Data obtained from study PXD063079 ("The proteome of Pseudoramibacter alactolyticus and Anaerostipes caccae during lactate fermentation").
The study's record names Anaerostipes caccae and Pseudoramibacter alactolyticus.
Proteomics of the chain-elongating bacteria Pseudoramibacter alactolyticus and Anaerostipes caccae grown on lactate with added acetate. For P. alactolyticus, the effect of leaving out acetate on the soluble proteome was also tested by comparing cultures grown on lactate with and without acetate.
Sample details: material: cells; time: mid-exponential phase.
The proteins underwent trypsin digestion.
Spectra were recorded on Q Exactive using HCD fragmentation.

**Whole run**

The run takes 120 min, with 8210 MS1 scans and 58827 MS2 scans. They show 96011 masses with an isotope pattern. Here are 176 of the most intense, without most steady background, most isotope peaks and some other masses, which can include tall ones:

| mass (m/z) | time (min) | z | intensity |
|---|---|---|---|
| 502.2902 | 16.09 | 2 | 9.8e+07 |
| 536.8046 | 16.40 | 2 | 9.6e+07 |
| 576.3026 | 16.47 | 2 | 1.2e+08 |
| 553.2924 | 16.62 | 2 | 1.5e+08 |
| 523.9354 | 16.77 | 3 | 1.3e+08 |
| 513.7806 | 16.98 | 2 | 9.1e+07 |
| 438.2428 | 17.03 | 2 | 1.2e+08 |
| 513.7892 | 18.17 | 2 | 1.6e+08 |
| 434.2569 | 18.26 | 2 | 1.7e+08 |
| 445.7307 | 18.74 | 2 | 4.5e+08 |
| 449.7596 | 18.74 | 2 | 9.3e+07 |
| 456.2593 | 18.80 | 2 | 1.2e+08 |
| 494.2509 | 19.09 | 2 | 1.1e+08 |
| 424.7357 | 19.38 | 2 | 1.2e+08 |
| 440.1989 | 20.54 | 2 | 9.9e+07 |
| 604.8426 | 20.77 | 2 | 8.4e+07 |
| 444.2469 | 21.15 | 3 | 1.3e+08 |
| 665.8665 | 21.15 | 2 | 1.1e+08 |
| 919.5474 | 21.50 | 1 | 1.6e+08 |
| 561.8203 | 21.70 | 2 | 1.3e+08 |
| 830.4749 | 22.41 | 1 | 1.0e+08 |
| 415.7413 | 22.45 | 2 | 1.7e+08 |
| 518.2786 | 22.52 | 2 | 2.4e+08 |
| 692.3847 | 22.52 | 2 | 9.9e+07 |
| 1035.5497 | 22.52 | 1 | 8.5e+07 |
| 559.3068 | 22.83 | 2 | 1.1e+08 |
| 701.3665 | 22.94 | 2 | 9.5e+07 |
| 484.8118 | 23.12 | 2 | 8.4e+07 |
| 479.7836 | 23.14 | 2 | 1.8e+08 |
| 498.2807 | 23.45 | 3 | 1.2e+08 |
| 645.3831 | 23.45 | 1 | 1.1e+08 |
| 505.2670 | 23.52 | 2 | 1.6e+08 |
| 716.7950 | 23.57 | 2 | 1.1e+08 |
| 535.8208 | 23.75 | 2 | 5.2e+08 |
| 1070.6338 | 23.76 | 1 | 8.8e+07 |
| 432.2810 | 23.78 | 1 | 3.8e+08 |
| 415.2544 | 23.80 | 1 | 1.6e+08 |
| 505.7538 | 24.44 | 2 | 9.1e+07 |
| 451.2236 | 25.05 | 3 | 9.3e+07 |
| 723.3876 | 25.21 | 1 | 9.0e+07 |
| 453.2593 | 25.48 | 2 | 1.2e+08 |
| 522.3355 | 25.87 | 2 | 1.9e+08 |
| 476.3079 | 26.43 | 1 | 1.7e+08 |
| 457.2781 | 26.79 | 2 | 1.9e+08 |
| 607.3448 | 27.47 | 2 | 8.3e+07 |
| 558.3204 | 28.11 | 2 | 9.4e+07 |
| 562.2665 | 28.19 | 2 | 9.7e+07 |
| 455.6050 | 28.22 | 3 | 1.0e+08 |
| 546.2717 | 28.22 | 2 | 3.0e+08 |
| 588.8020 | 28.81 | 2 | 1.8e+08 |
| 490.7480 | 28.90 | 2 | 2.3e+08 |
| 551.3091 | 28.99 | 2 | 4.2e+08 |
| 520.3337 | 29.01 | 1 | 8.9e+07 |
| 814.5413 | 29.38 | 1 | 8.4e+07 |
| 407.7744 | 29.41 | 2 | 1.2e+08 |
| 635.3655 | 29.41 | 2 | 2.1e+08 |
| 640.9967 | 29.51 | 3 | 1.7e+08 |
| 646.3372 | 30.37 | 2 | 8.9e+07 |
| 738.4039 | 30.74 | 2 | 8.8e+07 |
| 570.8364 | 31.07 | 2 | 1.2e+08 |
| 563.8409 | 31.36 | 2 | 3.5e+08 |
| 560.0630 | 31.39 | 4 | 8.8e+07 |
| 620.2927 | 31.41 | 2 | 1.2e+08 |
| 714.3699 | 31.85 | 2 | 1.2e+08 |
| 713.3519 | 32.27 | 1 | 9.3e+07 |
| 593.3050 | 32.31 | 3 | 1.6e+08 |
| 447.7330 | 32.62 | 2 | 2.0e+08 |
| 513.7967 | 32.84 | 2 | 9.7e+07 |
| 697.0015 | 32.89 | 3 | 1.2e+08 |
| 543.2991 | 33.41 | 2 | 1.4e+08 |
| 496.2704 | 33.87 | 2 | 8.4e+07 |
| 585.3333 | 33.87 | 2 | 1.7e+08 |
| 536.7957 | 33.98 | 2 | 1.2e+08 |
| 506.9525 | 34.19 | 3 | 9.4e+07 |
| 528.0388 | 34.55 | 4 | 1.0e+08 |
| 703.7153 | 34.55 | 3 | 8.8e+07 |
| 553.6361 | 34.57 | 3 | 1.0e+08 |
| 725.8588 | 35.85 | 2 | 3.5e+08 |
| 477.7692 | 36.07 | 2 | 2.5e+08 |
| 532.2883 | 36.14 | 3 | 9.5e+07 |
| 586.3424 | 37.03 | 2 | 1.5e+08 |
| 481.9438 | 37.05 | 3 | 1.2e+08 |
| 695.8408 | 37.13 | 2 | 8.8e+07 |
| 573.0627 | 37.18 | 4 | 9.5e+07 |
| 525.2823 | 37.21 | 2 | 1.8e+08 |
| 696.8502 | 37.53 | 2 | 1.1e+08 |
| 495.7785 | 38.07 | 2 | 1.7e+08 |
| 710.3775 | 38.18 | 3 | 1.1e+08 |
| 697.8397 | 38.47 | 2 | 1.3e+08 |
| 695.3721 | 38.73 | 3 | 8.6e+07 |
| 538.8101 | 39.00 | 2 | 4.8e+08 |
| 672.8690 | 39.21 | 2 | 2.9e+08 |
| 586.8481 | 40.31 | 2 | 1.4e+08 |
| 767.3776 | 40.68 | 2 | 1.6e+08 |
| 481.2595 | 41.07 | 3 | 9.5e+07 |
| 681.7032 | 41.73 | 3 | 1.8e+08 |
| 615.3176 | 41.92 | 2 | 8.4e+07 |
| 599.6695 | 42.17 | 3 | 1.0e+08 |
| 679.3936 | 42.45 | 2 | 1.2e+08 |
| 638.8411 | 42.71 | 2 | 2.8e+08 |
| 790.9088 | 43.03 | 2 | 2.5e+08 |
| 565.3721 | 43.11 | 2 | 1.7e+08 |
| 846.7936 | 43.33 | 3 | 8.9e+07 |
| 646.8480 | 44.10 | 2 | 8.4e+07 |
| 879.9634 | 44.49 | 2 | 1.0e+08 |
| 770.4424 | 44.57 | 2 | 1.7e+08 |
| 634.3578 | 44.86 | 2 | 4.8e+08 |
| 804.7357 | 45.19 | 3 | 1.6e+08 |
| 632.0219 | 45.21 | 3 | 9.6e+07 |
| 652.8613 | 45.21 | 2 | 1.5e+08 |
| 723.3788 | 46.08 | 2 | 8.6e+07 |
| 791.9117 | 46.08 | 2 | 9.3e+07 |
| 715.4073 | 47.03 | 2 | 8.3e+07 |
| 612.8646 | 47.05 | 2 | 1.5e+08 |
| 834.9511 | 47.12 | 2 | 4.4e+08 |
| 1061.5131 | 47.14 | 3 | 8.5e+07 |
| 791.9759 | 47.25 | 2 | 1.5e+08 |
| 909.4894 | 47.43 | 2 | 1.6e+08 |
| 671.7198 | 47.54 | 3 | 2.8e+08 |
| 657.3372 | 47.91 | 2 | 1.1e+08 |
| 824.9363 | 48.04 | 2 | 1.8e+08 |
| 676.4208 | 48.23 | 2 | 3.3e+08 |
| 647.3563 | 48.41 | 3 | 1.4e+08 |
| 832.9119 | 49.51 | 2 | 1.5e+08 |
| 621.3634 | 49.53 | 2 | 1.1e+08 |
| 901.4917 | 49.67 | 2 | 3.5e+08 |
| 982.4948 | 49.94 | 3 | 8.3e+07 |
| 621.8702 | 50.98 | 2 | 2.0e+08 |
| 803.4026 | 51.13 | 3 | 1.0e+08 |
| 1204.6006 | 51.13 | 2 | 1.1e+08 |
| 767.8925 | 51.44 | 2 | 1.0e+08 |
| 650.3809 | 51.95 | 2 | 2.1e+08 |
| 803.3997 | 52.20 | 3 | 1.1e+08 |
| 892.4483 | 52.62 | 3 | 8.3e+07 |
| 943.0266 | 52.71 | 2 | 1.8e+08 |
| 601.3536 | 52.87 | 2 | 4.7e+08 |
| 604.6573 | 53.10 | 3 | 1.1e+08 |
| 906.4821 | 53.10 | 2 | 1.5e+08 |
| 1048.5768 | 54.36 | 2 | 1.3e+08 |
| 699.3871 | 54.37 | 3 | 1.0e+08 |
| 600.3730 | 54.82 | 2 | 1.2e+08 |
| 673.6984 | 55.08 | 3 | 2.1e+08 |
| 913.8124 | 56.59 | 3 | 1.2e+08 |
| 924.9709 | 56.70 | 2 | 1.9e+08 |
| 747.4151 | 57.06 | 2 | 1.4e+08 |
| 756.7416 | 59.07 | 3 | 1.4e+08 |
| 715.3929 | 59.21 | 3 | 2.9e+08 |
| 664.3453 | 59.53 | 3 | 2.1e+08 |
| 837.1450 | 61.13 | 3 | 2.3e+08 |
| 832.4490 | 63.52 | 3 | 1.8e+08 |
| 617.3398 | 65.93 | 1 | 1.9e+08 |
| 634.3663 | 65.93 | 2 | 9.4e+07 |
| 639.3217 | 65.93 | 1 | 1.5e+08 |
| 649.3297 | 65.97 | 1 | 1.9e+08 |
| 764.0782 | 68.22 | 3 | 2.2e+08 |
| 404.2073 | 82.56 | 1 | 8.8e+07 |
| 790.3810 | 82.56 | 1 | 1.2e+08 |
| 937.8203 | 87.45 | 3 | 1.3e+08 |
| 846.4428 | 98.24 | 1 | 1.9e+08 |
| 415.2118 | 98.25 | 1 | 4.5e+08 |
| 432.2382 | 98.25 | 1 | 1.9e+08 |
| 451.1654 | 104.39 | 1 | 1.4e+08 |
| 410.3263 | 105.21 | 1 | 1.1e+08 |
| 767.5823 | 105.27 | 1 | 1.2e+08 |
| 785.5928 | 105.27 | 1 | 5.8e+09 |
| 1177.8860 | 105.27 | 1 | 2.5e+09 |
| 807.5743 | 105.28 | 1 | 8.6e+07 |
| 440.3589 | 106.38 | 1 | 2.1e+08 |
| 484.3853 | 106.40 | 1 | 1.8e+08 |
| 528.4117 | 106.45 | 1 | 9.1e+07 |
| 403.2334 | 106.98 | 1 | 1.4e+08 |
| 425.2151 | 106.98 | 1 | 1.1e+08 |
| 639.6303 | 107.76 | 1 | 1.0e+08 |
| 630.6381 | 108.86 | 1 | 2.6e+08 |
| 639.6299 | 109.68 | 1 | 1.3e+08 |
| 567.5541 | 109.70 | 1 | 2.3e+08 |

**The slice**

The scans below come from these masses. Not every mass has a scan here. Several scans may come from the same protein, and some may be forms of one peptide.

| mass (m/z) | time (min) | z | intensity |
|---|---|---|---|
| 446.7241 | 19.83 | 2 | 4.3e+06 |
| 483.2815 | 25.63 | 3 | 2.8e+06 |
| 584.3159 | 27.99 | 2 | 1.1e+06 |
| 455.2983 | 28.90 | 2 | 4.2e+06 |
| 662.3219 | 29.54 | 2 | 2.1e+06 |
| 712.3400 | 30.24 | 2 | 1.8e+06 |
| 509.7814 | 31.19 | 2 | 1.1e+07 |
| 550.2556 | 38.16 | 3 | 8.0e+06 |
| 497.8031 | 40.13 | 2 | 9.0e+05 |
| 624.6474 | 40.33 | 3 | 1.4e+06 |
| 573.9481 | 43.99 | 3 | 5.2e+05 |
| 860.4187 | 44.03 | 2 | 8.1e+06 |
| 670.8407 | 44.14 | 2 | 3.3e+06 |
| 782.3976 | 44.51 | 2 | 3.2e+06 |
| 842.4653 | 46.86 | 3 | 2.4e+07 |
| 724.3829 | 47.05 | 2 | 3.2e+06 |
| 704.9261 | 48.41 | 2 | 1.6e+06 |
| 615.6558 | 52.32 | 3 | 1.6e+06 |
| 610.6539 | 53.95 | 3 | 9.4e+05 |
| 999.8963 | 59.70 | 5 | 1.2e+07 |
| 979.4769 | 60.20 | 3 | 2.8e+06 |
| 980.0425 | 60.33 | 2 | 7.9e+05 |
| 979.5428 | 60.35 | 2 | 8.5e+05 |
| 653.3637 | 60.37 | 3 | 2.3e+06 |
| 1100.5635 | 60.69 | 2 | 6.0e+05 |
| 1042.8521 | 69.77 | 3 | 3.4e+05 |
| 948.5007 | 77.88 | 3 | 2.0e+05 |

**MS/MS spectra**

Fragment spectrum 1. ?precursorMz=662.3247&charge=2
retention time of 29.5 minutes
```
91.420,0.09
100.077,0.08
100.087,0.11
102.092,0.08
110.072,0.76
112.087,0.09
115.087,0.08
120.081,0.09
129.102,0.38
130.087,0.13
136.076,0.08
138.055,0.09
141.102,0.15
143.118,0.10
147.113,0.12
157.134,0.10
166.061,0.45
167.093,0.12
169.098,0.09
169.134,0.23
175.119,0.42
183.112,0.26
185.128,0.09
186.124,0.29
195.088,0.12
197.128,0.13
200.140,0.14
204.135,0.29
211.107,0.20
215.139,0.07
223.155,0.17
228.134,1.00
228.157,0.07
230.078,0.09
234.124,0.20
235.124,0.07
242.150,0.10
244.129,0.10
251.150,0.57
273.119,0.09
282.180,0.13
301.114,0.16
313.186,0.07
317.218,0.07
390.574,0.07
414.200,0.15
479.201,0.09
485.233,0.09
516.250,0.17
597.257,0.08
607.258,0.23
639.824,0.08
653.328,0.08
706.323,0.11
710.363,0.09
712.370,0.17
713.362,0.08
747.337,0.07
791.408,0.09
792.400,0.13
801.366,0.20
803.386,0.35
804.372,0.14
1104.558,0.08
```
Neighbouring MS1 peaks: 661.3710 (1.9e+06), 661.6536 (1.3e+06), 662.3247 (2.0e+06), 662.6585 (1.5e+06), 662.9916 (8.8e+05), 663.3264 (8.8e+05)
Assignment: unknown

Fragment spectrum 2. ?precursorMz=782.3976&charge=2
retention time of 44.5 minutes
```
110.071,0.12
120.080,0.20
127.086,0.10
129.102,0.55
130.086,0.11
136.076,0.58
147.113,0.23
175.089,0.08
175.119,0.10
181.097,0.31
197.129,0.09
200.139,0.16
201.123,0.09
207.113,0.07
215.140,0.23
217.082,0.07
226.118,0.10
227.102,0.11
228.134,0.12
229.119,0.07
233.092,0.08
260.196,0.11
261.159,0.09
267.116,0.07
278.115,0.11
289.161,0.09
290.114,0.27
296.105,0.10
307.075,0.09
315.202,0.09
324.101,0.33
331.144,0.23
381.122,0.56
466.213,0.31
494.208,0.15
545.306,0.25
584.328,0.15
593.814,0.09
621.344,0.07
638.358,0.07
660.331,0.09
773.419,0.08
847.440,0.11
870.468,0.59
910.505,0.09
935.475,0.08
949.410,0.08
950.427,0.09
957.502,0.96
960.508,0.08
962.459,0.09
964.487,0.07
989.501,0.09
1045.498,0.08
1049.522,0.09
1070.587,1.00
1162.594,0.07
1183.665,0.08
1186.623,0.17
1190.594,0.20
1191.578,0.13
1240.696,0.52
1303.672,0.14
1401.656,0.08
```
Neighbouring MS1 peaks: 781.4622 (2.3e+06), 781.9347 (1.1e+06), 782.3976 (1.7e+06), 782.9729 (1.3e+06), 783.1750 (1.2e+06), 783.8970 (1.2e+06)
Assignment: YC(+57.02)GIISPIDIAGER, near certain
From: Global transcriptional regulator CodY (codY, B0MDM0, Anaerostipes caccae)
Annotated peaks:
m/z 1070.587: y10
m/z 957.502: y9
m/z 870.468: y8
m/z 136.076: Imm-Y
m/z 381.122: b3
m/z 1240.696: y12
m/z 324.101: b2
m/z 466.213: a4
m/z 545.306: y5
m/z 331.144: int C(+57.02)GI
m/z 494.208: b4
m/z 296.105: a2
m/z 175.119: y1
m/z 201.123: int IS
m/z 660.331: y6
m/z 773.419: y7
m/z 1183.665: y11
m/z 229.119: int ID

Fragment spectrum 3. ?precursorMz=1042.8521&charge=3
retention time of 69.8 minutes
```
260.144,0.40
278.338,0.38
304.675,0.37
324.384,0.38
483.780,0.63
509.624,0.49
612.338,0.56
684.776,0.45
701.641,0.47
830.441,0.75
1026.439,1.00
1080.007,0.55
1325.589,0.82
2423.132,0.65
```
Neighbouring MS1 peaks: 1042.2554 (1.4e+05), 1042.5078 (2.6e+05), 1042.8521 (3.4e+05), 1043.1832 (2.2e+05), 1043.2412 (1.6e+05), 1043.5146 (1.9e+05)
Assignment: LAEQGIAFTNEETGIIIDALSETM(+15.99)TGQEK with an M+1 precursor, toss-up
From: Uncharacterized protein (ANACAC_01193, B0MCA2, Anaerostipes caccae), if the peptide is right
Annotated peaks:
m/z 1026.439: y9
m/z 1325.589: y12
m/z 830.441: b8
m/z 612.338: b6

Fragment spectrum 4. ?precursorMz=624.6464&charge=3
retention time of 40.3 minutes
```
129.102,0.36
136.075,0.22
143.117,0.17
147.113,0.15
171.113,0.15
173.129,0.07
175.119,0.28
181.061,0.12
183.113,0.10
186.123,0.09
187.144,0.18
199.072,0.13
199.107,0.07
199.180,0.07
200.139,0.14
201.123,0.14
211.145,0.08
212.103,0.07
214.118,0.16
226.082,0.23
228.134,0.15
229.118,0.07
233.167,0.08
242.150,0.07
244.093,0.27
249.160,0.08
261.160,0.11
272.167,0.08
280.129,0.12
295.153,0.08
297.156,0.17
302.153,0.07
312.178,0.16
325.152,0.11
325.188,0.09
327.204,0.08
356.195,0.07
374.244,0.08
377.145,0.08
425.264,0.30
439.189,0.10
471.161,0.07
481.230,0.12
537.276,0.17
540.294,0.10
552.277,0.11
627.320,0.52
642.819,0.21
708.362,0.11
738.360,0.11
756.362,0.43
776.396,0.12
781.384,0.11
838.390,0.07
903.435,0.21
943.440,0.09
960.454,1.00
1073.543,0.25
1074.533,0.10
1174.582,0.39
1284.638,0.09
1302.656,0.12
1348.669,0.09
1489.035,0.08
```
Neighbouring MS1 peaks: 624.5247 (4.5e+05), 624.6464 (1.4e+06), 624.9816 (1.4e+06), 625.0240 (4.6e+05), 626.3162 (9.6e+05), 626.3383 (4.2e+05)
Assignment: ENVNLQTLGFESDIHR, near certain
From: Global transcriptional regulator CodY (codY, B0MDM0, Anaerostipes caccae)
Annotated peaks:
m/z 960.454: y8
m/z 627.320: y5
m/z 756.362: y6
m/z 1174.582: y10
m/z 425.264: y3
m/z 175.119: y1
m/z 244.093: b2
m/z 1073.543: y9
m/z 226.082: b2-H2O
m/z 642.819: y11-H2O++
m/z 903.435: y7
m/z 537.276: y9++
m/z 143.117: int LG-CO
m/z 214.118: int NV
m/z 312.178: y2
m/z 171.113: int LG
m/z 228.134: int NL
m/z 201.123: int DI-CO
m/z 200.139: int NL-CO
m/z 1302.656: y11
m/z 325.152: b3-H2O
m/z 738.360: y6-H2O
m/z 552.277: b5-H2O
m/z 781.384: b7-H2O
m/z 708.362: y12++
m/z 540.294: y4
m/z 439.189: b4-H2O
m/z 1284.638: y11-H2O
m/z 943.440: y8-NH3
m/z 186.123: int NV-CO
m/z 295.153: y2-NH3
m/z 327.204: int VNL
m/z 229.118: int DI
m/z 242.150: int LQ
m/z 356.195: int NLQ

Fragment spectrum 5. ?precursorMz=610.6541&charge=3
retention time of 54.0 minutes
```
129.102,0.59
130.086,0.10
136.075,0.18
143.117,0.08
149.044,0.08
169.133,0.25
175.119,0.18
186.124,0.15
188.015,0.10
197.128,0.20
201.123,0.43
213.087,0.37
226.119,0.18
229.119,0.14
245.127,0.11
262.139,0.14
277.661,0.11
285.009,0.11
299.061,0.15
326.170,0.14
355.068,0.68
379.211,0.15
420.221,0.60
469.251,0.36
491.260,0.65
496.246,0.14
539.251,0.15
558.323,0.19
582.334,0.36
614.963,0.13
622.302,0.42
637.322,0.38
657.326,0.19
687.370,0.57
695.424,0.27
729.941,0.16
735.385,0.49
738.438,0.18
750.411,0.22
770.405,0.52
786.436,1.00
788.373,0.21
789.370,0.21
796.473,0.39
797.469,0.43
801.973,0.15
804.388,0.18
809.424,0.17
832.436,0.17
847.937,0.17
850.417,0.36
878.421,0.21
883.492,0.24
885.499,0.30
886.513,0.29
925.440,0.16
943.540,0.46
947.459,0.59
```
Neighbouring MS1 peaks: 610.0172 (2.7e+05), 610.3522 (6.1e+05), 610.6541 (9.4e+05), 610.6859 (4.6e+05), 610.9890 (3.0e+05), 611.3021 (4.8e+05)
Assignment: GKNLEDILPDLMAASSR, near certain
From: Uncharacterized protein (ANACAC_01193, B0MCA2, Anaerostipes caccae)
Annotated peaks:
m/z 491.260: y5
m/z 420.221: y4
m/z 947.459: y9
m/z 770.405: b7
m/z 735.385: y7
m/z 622.302: y6
m/z 850.417: y8
m/z 883.492: b8
m/z 657.326: b6
m/z 175.119: y1
m/z 186.124: b2
m/z 326.170: int LPD
m/z 245.127: y2-NH3

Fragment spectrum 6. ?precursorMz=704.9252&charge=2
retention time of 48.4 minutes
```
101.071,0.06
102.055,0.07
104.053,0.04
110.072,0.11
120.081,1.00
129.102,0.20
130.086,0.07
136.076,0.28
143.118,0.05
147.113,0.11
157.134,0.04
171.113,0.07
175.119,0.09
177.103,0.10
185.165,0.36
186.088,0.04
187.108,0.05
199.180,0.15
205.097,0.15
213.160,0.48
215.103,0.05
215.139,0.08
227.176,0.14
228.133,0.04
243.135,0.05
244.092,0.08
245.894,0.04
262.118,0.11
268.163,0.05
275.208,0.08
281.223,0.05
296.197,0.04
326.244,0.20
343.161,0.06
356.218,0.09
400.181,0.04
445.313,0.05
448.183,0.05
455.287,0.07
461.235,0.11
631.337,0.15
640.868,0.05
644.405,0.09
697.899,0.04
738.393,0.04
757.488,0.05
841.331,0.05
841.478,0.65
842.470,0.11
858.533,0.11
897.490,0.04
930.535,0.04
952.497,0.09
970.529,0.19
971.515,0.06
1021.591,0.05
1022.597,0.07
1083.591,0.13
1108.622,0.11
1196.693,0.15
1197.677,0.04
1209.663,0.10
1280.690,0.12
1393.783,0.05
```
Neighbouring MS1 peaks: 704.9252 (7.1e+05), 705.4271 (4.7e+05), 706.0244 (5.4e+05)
Assignment: IVLLEPLGIGQEK, near certain
From: 4-phosphoerythronate dehydrogenase (pdxB, E6MDT0, Pseudoramibacter alactolyticus)
Annotated peaks:
m/z 841.478: y8
m/z 213.160: b2
m/z 185.165: a2
m/z 129.102: y1-H2O
m/z 326.244: b3
m/z 970.529: y9
m/z 631.337: y6
m/z 1196.693: y11
m/z 461.235: y4
m/z 147.113: y1
m/z 356.218: int LLE
m/z 455.287: int VLLE
m/z 102.055: Imm-E
m/z 130.086: y1-NH3
m/z 101.071: Imm-Q
m/z 268.163: int PLG
m/z 228.133: int GIG

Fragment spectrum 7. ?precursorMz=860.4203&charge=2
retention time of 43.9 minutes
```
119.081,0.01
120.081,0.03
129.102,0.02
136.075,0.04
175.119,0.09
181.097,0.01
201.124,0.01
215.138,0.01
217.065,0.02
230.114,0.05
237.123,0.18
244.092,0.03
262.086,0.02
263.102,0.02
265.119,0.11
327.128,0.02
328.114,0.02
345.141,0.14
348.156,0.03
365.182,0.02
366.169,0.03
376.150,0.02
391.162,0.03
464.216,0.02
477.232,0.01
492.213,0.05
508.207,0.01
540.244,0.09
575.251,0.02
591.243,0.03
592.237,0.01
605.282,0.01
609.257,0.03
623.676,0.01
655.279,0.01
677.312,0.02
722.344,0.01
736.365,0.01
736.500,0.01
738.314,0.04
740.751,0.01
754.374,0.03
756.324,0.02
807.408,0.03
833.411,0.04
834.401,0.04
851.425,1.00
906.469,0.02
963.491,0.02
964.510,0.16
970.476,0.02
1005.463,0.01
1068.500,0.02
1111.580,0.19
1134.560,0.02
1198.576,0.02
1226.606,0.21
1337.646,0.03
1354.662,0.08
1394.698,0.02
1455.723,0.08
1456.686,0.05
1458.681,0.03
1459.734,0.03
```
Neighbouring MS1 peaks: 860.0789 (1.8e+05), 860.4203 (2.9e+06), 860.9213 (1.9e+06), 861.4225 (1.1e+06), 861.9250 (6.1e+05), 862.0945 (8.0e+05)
Assignment: TYTQDFIPTISYDR, near certain
From: Uncharacterized protein (ANACAC_01380, B0MCT8, Anaerostipes caccae)
Annotated peaks:
m/z 851.425: y7
m/z 1226.606: y10
m/z 1111.580: y9
m/z 237.123: a2
m/z 964.510: y8
m/z 345.141: int TQD
m/z 265.119: b2
m/z 175.119: y1
m/z 540.244: y4
m/z 1455.723: y12
m/z 1354.662: y11
m/z 230.114: int TQ
m/z 492.213: int TQDF
m/z 834.401: y7-NH3
m/z 136.075: Imm-Y
m/z 833.411: y7-H2O
m/z 738.314: b6-H2O
m/z 1337.646: y11-NH3
m/z 348.156: b3-H2O
m/z 591.243: b5-H2O
m/z 120.081: Imm-F
m/z 609.257: b5
m/z 366.169: b3
m/z 754.374: y6
m/z 391.162: int QDF
m/z 244.092: int QD
m/z 263.102: int DF
m/z 756.324: b6
m/z 327.128: int TQD-H2O
m/z 677.312: int PTISYD
m/z 736.365: y6-H2O
m/z 201.124: int IS
m/z 508.207: int YTQD
m/z 215.138: int TI

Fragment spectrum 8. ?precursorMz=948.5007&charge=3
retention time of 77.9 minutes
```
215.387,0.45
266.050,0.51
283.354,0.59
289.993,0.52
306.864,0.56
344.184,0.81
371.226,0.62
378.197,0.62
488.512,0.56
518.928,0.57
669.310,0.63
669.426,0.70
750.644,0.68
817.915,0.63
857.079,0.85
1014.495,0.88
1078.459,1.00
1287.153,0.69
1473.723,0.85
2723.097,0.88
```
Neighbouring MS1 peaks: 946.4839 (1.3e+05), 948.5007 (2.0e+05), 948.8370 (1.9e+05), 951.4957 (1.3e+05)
Assignment: no reliable match

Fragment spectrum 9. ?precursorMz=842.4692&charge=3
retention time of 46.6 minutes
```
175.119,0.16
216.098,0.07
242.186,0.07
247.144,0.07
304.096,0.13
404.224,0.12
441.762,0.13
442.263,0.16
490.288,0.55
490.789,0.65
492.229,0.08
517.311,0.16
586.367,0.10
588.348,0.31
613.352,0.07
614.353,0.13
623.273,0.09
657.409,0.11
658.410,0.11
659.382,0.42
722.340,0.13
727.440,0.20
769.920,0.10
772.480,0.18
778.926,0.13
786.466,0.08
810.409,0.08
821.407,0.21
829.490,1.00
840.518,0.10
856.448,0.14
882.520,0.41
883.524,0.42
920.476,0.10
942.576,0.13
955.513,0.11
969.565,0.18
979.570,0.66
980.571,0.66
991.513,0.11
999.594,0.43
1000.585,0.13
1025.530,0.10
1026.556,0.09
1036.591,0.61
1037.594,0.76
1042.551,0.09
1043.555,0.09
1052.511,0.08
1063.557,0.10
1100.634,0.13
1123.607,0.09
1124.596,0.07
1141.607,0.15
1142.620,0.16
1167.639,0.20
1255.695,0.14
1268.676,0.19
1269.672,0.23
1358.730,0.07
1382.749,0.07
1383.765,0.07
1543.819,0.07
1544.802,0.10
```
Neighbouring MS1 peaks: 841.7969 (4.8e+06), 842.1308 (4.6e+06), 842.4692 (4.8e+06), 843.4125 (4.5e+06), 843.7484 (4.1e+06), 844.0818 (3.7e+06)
Assignment: LKEGSVIIEPTSGNTGIGLAAIAASR, near certain
From: Cysteine synthase (cysK, B0ME27, Anaerostipes caccae)
Annotated peaks:
m/z 829.490: y9
m/z 999.594: y11
m/z 659.382: y7
m/z 588.348: y6
m/z 727.440: b7
m/z 969.565: b9
m/z 772.480: y8
m/z 517.311: y5
m/z 1142.620: y24++
m/z 175.119: y1
m/z 614.353: b6
m/z 942.576: y10
m/z 778.926: y17++
m/z 1100.634: y12
m/z 404.224: y4
m/z 840.518: b8
m/z 769.920: y17-H2O++
m/z 1123.607: b24-H2O++
m/z 1358.730: y15
m/z 242.186: b2

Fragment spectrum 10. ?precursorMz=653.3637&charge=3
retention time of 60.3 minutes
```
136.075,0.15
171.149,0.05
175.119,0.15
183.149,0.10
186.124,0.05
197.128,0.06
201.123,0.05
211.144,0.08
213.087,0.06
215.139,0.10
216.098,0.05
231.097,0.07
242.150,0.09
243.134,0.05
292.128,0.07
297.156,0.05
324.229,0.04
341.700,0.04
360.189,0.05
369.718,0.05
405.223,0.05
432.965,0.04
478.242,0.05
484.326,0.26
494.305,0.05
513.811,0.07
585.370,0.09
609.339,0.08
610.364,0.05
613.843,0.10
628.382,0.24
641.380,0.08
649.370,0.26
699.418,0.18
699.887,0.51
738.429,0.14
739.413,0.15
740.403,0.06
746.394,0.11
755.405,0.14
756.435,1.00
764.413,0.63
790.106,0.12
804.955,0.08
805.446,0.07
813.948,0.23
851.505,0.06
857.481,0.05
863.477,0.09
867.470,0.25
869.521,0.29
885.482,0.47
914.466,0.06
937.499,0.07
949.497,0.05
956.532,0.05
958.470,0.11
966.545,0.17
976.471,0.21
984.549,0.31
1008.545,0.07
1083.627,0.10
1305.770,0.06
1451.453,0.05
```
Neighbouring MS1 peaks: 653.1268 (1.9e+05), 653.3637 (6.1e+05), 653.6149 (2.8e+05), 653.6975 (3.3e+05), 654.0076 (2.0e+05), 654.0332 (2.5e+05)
Assignment: AGIYQNVTELIGNTPLVR, near certain
From: Cysteine synthase (cysK, B0ME27, Anaerostipes caccae)
Annotated peaks:
m/z 756.435: y7
m/z 869.521: y8
m/z 484.326: y4
m/z 976.471: b9
m/z 699.418: y6
m/z 136.075: Imm-Y
m/z 739.413: y7-NH3
m/z 175.119: y1
m/z 738.429: y7-H2O
m/z 958.470: b9-H2O
m/z 585.370: y5
m/z 242.150: b3
m/z 851.505: y8-H2O
m/z 369.718: y7-H2O++
m/z 341.700: y6-NH3++

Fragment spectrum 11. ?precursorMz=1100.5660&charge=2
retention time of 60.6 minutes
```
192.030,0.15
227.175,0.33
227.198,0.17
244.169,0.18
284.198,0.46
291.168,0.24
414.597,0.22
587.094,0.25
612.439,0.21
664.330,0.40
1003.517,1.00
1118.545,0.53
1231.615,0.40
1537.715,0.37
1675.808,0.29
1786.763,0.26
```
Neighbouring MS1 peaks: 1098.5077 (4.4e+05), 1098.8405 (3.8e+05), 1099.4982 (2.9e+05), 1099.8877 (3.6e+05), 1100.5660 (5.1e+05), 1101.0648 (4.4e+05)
Assignment: ILGIQNSENIDPIEEMISGK, very likely
From: Global transcriptional regulator CodY (codY, B0MDM0, Anaerostipes caccae)
Annotated peaks:
m/z 1003.517: y9
m/z 1118.545: y10
m/z 284.198: b3
m/z 1231.615: y11
m/z 664.330: y6
m/z 227.175: b2
m/z 1675.808: y15
m/z 291.168: y3

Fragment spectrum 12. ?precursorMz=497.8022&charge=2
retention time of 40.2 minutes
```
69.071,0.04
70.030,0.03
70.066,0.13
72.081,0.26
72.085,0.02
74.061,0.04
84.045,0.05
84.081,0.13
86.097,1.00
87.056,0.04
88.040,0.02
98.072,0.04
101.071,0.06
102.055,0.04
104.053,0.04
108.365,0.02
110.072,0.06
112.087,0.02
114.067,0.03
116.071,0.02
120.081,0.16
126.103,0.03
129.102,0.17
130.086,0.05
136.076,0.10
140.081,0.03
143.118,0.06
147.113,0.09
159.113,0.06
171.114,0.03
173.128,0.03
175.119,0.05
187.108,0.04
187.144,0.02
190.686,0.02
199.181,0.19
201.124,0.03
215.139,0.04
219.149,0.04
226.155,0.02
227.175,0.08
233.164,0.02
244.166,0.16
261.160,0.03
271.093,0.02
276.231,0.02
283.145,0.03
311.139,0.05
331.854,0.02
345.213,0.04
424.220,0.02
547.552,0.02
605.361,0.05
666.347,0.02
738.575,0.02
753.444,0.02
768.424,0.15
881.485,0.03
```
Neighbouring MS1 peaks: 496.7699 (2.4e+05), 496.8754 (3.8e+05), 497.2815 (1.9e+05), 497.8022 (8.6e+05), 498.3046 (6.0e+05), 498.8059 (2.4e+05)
Assignment: ILYFITPK, near certain
From: Cupin domain protein (ANACAC_00886, B0MBU6, Anaerostipes caccae)
Annotated peaks:
m/z 86.097: Imm-L/I
m/z 199.181: a2
m/z 129.102: y1-H2O
m/z 120.081: Imm-F
m/z 244.166: y2
m/z 768.424: y6
m/z 70.066: Imm-P
m/z 84.081: Imm-K-NH3
m/z 136.076: Imm-Y
m/z 147.113: y1
m/z 227.175: b2
m/z 130.086: y1-NH3
m/z 311.139: int YF
m/z 605.361: y5
m/z 345.213: y3
m/z 74.061: Imm-T
m/z 215.139: int IT
m/z 283.145: int YF-CO
m/z 261.160: int FI
m/z 226.155: y2-H2O
m/z 187.144: int IT-CO
m/z 233.164: int FI-CO
m/z 424.220: int LYF

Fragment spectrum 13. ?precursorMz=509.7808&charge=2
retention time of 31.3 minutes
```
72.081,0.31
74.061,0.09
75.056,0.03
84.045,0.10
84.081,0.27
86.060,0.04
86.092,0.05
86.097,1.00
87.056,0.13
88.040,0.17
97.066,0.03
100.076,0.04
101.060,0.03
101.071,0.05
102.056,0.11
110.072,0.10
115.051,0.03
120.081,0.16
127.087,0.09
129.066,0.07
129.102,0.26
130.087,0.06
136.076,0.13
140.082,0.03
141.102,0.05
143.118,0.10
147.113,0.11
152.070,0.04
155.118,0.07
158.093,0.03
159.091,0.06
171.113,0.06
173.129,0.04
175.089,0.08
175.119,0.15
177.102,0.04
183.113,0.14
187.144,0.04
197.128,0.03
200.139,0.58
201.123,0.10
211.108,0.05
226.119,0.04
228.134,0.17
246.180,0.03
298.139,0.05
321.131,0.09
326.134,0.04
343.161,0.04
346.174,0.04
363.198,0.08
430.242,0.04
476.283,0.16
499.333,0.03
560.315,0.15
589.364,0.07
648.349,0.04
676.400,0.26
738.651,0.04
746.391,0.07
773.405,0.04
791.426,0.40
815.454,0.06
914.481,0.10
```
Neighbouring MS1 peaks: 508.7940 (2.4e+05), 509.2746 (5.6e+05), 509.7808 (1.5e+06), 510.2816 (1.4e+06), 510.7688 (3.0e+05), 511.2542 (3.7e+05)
Assignment: NLDSLISTR, near certain
From: Uncharacterized protein (ANACAC_01380, B0MCT8, Anaerostipes caccae)
Annotated peaks:
m/z 86.097: Imm-L/I
m/z 200.139: a2
m/z 791.426: y7
m/z 676.400: y6
m/z 88.040: Imm-D
m/z 228.134: b2
m/z 476.283: y4
m/z 175.119: y1
m/z 183.113: int SL-H2O
m/z 87.056: a1
m/z 201.123: int SL
m/z 74.061: Imm-T
m/z 363.198: y3
m/z 589.364: y5
m/z 211.108: b2-NH3
m/z 343.161: b3
m/z 173.129: int SL-CO
m/z 346.174: y3-NH3
m/z 326.134: b3-NH3
m/z 158.093: y1-NH3

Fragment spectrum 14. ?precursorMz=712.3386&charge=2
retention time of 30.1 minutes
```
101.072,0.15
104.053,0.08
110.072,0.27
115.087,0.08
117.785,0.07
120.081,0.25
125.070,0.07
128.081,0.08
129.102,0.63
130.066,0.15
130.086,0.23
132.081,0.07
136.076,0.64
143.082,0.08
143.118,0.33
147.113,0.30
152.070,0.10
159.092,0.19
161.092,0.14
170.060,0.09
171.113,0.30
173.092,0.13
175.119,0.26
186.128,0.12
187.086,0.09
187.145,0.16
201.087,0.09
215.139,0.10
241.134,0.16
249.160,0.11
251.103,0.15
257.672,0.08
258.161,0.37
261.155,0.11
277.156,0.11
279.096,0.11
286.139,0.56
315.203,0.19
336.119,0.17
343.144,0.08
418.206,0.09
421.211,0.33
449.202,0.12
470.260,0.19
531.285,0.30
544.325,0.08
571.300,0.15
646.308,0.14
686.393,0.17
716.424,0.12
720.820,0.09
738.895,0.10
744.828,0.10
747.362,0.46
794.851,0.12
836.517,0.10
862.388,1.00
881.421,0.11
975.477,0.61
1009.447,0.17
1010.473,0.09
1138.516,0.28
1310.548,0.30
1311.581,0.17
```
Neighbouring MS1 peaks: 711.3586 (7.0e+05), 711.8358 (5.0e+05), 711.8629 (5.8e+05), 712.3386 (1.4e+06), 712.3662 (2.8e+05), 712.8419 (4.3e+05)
Assignment: IGDYIDTDLNER, near certain
From: Global transcriptional regulator CodY (codY, B0MDM0, Anaerostipes caccae)
Annotated peaks:
m/z 862.388: y7
m/z 136.076: Imm-Y
m/z 975.477: y8
m/z 286.139: b3
m/z 747.362: y6
m/z 143.118: a2
m/z 171.113: b2
m/z 531.285: y4
m/z 1138.516: y9
m/z 175.119: y1
m/z 336.119: int GDY
m/z 646.308: y5
m/z 449.202: b4
m/z 418.206: y3

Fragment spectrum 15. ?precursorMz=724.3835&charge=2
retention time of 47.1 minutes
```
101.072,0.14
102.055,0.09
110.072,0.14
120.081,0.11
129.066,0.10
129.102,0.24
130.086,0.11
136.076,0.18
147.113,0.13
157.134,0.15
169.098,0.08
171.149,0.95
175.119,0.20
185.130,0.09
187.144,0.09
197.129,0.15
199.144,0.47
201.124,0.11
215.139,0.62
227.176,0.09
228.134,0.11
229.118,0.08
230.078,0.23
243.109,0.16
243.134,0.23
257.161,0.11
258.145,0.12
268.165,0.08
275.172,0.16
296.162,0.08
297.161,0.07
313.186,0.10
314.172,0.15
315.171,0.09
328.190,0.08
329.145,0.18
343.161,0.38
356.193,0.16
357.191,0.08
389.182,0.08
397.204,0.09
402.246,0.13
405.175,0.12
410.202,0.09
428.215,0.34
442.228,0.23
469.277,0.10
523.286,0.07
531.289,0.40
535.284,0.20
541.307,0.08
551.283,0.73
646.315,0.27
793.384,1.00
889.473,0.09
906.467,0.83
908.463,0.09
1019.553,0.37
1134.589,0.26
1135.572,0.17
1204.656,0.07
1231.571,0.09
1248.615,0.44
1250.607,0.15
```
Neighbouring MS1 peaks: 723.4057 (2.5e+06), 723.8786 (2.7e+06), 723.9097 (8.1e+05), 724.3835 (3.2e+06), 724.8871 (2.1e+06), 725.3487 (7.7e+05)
Assignment: VVNDLIFDELNR with an M+1 precursor, near certain
From: Global transcriptional regulator CodY (codY, B0MDM0, Anaerostipes caccae)
Annotated peaks:
m/z 793.384: y6
m/z 171.149: a2
m/z 906.467: y7
m/z 215.139: int EL-CO
m/z 199.144: b2
m/z 1248.615: y10
m/z 531.289: y4
m/z 343.161: int NDL
m/z 1019.553: y8
m/z 428.215: b4
m/z 646.315: y5
m/z 1134.589: y9
m/z 230.078: int ND
m/z 243.134: int EL
m/z 442.228: int VNDL
m/z 175.119: y1
m/z 329.145: int VND
m/z 402.246: y3
m/z 120.081: Imm-F
m/z 228.134: int LN
m/z 201.124: int DL-CO
m/z 313.186: b3
m/z 102.055: Imm-E
m/z 227.176: int LI
m/z 410.202: b4-H2O
m/z 296.162: b3-NH3
m/z 229.118: int DL
m/z 523.286: b5-H2O

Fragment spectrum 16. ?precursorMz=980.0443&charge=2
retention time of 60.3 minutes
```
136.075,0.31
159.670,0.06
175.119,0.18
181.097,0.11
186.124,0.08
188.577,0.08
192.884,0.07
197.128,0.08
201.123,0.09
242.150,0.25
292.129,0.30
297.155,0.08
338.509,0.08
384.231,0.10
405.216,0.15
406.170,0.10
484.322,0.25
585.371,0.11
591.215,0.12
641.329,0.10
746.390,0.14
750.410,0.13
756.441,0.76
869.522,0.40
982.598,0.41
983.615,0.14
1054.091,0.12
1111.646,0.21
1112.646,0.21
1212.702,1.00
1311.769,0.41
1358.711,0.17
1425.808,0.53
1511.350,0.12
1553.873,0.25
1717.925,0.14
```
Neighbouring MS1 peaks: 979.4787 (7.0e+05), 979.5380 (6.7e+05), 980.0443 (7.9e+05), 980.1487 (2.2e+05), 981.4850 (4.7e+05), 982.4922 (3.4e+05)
Assignment: AGIYQNVTELIGNTPLVR with an M+1 precursor, near certain
From: Cysteine synthase (cysK, B0ME27, Anaerostipes caccae)
Annotated peaks:
m/z 1212.702: y11
m/z 756.441: y7
m/z 1425.808: y13
m/z 1311.769: y12
m/z 982.598: y9
m/z 869.522: y8
m/z 136.075: Imm-Y
m/z 292.129: int YQ
m/z 1553.873: y14
m/z 484.322: y4
m/z 242.150: b3
m/z 1112.646: y10 isotope
m/z 1111.646: y10
m/z 175.119: y1
m/z 405.216: b4
m/z 746.390: b7
m/z 585.371: y5
m/z 406.170: int YQN
m/z 201.123: int VT

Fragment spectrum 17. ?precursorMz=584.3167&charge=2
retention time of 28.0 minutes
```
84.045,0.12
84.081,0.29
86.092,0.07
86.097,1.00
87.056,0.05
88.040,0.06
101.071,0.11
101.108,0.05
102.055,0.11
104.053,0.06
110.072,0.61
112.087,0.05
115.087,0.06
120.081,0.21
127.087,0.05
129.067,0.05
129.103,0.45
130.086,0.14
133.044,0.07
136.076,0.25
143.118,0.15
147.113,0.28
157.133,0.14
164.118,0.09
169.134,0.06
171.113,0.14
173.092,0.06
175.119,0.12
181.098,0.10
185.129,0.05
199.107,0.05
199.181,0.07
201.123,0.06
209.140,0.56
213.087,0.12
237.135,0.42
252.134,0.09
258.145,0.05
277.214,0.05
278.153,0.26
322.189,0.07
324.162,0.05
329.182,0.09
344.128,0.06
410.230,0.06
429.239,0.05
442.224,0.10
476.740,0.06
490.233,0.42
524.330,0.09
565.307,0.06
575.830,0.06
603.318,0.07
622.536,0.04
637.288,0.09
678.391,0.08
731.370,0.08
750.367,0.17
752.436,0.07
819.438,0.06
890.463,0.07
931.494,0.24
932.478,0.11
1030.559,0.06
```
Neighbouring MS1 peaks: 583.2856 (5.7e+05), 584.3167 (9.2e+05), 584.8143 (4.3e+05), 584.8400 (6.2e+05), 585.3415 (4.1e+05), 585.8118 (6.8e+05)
Assignment: HVSIGALPDMK, near certain
From: Aminotransferase (ANACAC_02010, B0MEL5, Anaerostipes caccae)
Annotated peaks:
m/z 86.097: Imm-L/I
m/z 110.072: Imm-H
m/z 209.140: a2
m/z 129.103: y1-H2O
m/z 490.233: y4
m/z 237.135: b2
m/z 84.081: Imm-K-NH3
m/z 147.113: y1
m/z 278.153: y2
m/z 931.494: y9
m/z 143.118: int IG-CO
m/z 157.133: int AL-CO
m/z 171.113: int IG
m/z 130.086: y1-NH3
m/z 213.087: int PD
m/z 101.071: int GA-CO
m/z 329.182: int SIGA
m/z 731.370: y7
m/z 678.391: b7
m/z 890.463: b9
m/z 603.318: y5
m/z 104.053: Imm-M
m/z 565.307: b6
m/z 1030.559: y10
m/z 201.123: int SI
m/z 88.040: Imm-D
m/z 344.128: int PDM
m/z 324.162: b3
m/z 258.145: int SIG
m/z 185.129: int AL
m/z 129.067: int GA
m/z 101.108: Imm-K

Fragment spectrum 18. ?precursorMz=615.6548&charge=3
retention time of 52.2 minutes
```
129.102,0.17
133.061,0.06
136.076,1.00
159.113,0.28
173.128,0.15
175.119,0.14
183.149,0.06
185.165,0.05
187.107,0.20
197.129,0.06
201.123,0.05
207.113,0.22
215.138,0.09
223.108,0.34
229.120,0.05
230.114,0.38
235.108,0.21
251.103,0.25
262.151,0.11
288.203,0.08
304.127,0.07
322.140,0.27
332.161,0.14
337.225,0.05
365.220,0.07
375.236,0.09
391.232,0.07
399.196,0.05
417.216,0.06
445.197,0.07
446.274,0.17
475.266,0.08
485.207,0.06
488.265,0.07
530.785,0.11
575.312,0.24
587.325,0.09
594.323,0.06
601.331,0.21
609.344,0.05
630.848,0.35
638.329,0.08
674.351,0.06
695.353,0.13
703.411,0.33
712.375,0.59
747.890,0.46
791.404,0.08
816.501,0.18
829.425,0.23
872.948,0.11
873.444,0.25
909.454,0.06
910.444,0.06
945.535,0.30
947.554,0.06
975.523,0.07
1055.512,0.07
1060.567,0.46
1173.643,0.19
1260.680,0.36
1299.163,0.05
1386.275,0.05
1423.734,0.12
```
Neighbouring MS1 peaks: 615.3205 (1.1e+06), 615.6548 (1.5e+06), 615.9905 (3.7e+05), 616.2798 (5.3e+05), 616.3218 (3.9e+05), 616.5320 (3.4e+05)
Assignment: VSYAYSIDELKEALSR with an M+1 precursor, near certain
From: Aminotransferase (ANACAC_02010, B0MEL5, Anaerostipes caccae)
Annotated peaks:
m/z 136.076: Imm-Y
m/z 712.375: y12++
m/z 1060.567: y9
m/z 747.890: y13++
m/z 1260.680: y11
m/z 630.848: y11++
m/z 223.108: int SY-CO
m/z 703.411: y6
m/z 945.535: y8
m/z 159.113: a2
m/z 322.140: int SYA
m/z 251.103: int SY
m/z 873.444: y15++ isotope
m/z 575.312: y5
m/z 829.425: y14++
m/z 207.113: int YA-CO
m/z 235.108: int YA
m/z 187.107: b2
m/z 1173.643: y10
m/z 816.501: y7
m/z 446.274: y4
m/z 173.128: int SI-CO
m/z 332.161: b3-H2O
m/z 175.119: y1
m/z 1423.734: y12
m/z 872.948: y15++
m/z 262.151: y2
m/z 530.785: y9++
m/z 375.236: y3
m/z 587.325: y10++
m/z 304.127: int SYA-H2O
m/z 485.207: int SYAY
m/z 201.123: int SI
m/z 229.120: int ID

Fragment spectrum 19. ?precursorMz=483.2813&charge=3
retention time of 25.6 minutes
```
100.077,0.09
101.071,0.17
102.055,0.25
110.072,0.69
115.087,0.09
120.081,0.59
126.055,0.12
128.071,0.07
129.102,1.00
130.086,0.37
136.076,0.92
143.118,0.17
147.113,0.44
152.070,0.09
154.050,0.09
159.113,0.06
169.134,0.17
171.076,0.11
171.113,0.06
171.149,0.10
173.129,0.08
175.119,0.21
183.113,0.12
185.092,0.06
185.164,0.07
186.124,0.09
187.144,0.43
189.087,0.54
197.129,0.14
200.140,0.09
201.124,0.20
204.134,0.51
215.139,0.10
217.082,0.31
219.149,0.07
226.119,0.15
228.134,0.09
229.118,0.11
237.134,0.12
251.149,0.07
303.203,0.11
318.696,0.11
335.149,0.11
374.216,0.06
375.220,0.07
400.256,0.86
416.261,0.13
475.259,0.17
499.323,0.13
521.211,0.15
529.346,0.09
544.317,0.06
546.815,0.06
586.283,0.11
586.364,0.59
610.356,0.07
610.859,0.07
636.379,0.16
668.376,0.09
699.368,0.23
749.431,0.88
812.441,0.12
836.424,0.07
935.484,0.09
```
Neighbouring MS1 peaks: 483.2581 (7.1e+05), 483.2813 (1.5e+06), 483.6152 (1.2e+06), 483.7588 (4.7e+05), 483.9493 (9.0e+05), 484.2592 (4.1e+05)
Assignment: unassigned

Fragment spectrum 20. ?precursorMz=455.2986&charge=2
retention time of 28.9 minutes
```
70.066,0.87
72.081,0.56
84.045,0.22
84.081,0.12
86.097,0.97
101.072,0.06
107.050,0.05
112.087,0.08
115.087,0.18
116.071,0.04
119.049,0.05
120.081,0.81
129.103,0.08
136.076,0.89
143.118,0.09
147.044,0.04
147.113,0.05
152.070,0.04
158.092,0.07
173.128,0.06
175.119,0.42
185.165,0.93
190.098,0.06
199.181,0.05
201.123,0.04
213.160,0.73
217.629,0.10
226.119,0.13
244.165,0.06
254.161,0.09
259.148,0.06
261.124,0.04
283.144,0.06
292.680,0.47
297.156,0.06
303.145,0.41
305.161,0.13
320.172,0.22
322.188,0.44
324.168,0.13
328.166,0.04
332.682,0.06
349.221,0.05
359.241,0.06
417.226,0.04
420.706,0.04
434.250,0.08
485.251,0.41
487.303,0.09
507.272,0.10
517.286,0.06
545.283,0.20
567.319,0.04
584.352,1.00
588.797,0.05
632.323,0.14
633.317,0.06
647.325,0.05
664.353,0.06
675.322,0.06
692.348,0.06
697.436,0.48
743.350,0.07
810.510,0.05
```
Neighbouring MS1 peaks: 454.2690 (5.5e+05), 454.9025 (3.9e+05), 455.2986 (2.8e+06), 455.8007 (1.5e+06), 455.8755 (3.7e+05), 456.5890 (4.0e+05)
Assignment: VILPQAIR, near certain
From: ABC transporter, permease protein (ANACAC_00233, B0M9L4, Anaerostipes caccae)
Annotated peaks:
m/z 584.352: y5
m/z 86.097: Imm-L/I
m/z 185.165: a2
m/z 70.066: Imm-P
m/z 213.160: b2
m/z 72.081: Imm-V
m/z 697.436: y6
m/z 292.680: y5++
m/z 175.119: y1
m/z 84.045: Imm-Q-NH3
m/z 226.119: int PQ
m/z 487.303: y4
m/z 112.087: Imm-R-NH3
m/z 158.092: y1-NH3
m/z 297.156: int PQA
m/z 359.241: y3
m/z 101.072: Imm-Q
m/z 349.221: y6++

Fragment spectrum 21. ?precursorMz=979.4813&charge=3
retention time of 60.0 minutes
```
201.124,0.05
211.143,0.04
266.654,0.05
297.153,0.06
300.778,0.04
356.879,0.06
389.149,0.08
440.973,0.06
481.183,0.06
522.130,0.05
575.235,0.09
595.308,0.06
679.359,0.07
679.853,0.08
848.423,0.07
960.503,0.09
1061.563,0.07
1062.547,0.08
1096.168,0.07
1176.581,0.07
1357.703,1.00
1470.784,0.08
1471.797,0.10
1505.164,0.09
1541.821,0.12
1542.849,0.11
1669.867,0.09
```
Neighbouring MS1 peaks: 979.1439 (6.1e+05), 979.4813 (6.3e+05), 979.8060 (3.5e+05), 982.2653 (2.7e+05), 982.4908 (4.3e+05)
Assignment: LDC(+57.02)ASDAFDTAVQALPAQTLWSYHVR with an M+1 precursor, very likely
From: Uncharacterized protein (ANACAC_01380, B0MCT8, Anaerostipes caccae)
Annotated peaks:
m/z 1357.703: y11
m/z 1541.821: y13
m/z 1471.797: y12 isotope
m/z 1669.867: y14
m/z 960.503: y7
m/z 389.149: b3
m/z 1470.784: y12
m/z 1061.563: y8
m/z 679.359: y11++
m/z 595.308: y9++
m/z 297.153: int PAQ
m/z 201.124: a2
m/z 211.143: int LP

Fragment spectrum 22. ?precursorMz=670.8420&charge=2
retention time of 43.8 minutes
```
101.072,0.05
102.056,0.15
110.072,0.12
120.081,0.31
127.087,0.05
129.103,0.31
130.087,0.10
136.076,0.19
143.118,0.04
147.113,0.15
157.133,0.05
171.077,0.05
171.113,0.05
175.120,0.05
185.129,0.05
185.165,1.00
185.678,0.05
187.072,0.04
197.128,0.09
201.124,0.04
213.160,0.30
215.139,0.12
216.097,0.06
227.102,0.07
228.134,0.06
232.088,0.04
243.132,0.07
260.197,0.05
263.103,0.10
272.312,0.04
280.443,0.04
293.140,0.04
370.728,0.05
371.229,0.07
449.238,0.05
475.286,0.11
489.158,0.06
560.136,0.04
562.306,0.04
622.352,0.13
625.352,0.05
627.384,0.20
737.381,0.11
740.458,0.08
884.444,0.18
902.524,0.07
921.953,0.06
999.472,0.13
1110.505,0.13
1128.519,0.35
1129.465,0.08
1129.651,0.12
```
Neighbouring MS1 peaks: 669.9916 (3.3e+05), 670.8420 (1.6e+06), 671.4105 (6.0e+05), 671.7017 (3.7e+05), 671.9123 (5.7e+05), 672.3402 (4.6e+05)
Assignment: VIEDFDFSQLK, near certain
From: DUF4867 family protein (ANACAC_02789, B0MGS0, Anaerostipes caccae)
Annotated peaks:
m/z 185.165: a2
m/z 1128.519: y9
m/z 120.081: Imm-F
m/z 129.103: y1-H2O
m/z 213.160: b2
m/z 884.444: y7
m/z 102.056: Imm-E
m/z 147.113: y1
m/z 622.352: y5
m/z 1110.505: y9-H2O
m/z 999.472: y8
m/z 215.139: int IE-CO
m/z 737.381: y6
m/z 475.286: y4
m/z 130.087: y1-NH3
m/z 263.103: int DF
m/z 371.229: y3-NH3
m/z 243.132: int IE
m/z 216.097: int SQ
m/z 101.072: Imm-Q
m/z 260.197: y2

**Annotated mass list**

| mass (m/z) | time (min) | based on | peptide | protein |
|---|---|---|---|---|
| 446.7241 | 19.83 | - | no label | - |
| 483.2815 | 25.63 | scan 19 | no label | - |
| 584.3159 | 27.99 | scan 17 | HVSIGALPDMK | Aminotransferase (B0MEL5) |
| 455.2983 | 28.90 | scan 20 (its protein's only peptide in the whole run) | VILPQAIR | ABC transporter, permease protein (B0M9L4) (rests on one peptide) |
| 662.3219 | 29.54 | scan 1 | no label | - |
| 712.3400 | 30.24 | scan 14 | IGDYIDTDLNER | codY |
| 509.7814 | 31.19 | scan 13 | NLDSLISTR | Uncharacterized protein (B0MCT8) |
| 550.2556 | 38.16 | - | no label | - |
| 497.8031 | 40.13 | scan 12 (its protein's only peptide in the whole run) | ILYFITPK | Cupin domain protein (B0MBU6) (rests on one peptide) |
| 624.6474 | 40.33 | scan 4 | ENVNLQTLGFESDIHR | codY |
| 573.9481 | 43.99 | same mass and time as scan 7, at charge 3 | TYTQDFIPTISYDR | Uncharacterized protein (B0MCT8) |
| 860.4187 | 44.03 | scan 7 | TYTQDFIPTISYDR | Uncharacterized protein (B0MCT8) |
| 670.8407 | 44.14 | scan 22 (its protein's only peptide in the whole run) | VIEDFDFSQLK | DUF4867 family protein (B0MGS0) (rests on one peptide) |
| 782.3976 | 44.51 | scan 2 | YC(+57.02)GIISPIDIAGER | codY |
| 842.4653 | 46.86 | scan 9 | LKEGSVIIEPTSGNTGIGLAAIAASR | cysK |
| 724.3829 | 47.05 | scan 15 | VVNDLIFDELNR with an M+1 precursor | codY |
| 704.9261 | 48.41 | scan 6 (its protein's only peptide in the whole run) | IVLLEPLGIGQEK | pdxB (rests on one peptide) |
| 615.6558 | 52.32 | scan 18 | VSYAYSIDELKEALSR with an M+1 precursor | Aminotransferase (B0MEL5) |
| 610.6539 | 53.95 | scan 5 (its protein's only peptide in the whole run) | GKNLEDILPDLMAASSR | Uncharacterized protein (B0MCA2) (rests on one peptide) |
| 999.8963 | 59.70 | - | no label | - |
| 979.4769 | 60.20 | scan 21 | LDC(+57.02)ASDAFDTAVQALPAQTLWSYHVR with an M+1 precursor | Uncharacterized protein (B0MCT8) |
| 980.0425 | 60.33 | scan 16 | AGIYQNVTELIGNTPLVR with an M+1 precursor | cysK |
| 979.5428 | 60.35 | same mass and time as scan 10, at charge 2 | AGIYQNVTELIGNTPLVR | cysK |
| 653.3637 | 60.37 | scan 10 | AGIYQNVTELIGNTPLVR | cysK |
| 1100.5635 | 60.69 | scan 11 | ILGIQNSENIDPIEEMISGK | codY |
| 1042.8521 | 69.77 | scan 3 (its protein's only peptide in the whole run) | LAEQGIAFTNEETGIIIDALSETM(+15.99)TGQEK with an M+1 precursor (uncertain) | Uncharacterized protein (B0MCA2), if the peptide is right (rests on one peptide) |
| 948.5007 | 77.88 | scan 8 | no label | - |

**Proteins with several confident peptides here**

- Scans 2, 4, 11, 14 and 15: 5 peptides of Global transcriptional regulator CodY (codY, B0MDM0, Anaerostipes caccae). These scans cover residues 50-81, 90-119 and 241-252 of its 256 residues.
- Scans 7, 13 and 21: 3 peptides of Uncharacterized protein (ANACAC_01380, B0MCT8, Anaerostipes caccae). These scans cover residues 5-18, 62-70 and 128-153 of its 161 residues.
- Scans 9, 10 and 16: 2 peptides of Cysteine synthase (cysK, B0ME27, Anaerostipes caccae). These scans cover residues 2-19 and 64-89 of its 309 residues.
- Scans 17 and 18: 2 peptides of Aminotransferase (ANACAC_02010, B0MEL5, Anaerostipes caccae). These scans cover residues 212-222 and 361-376 of its 386 residues.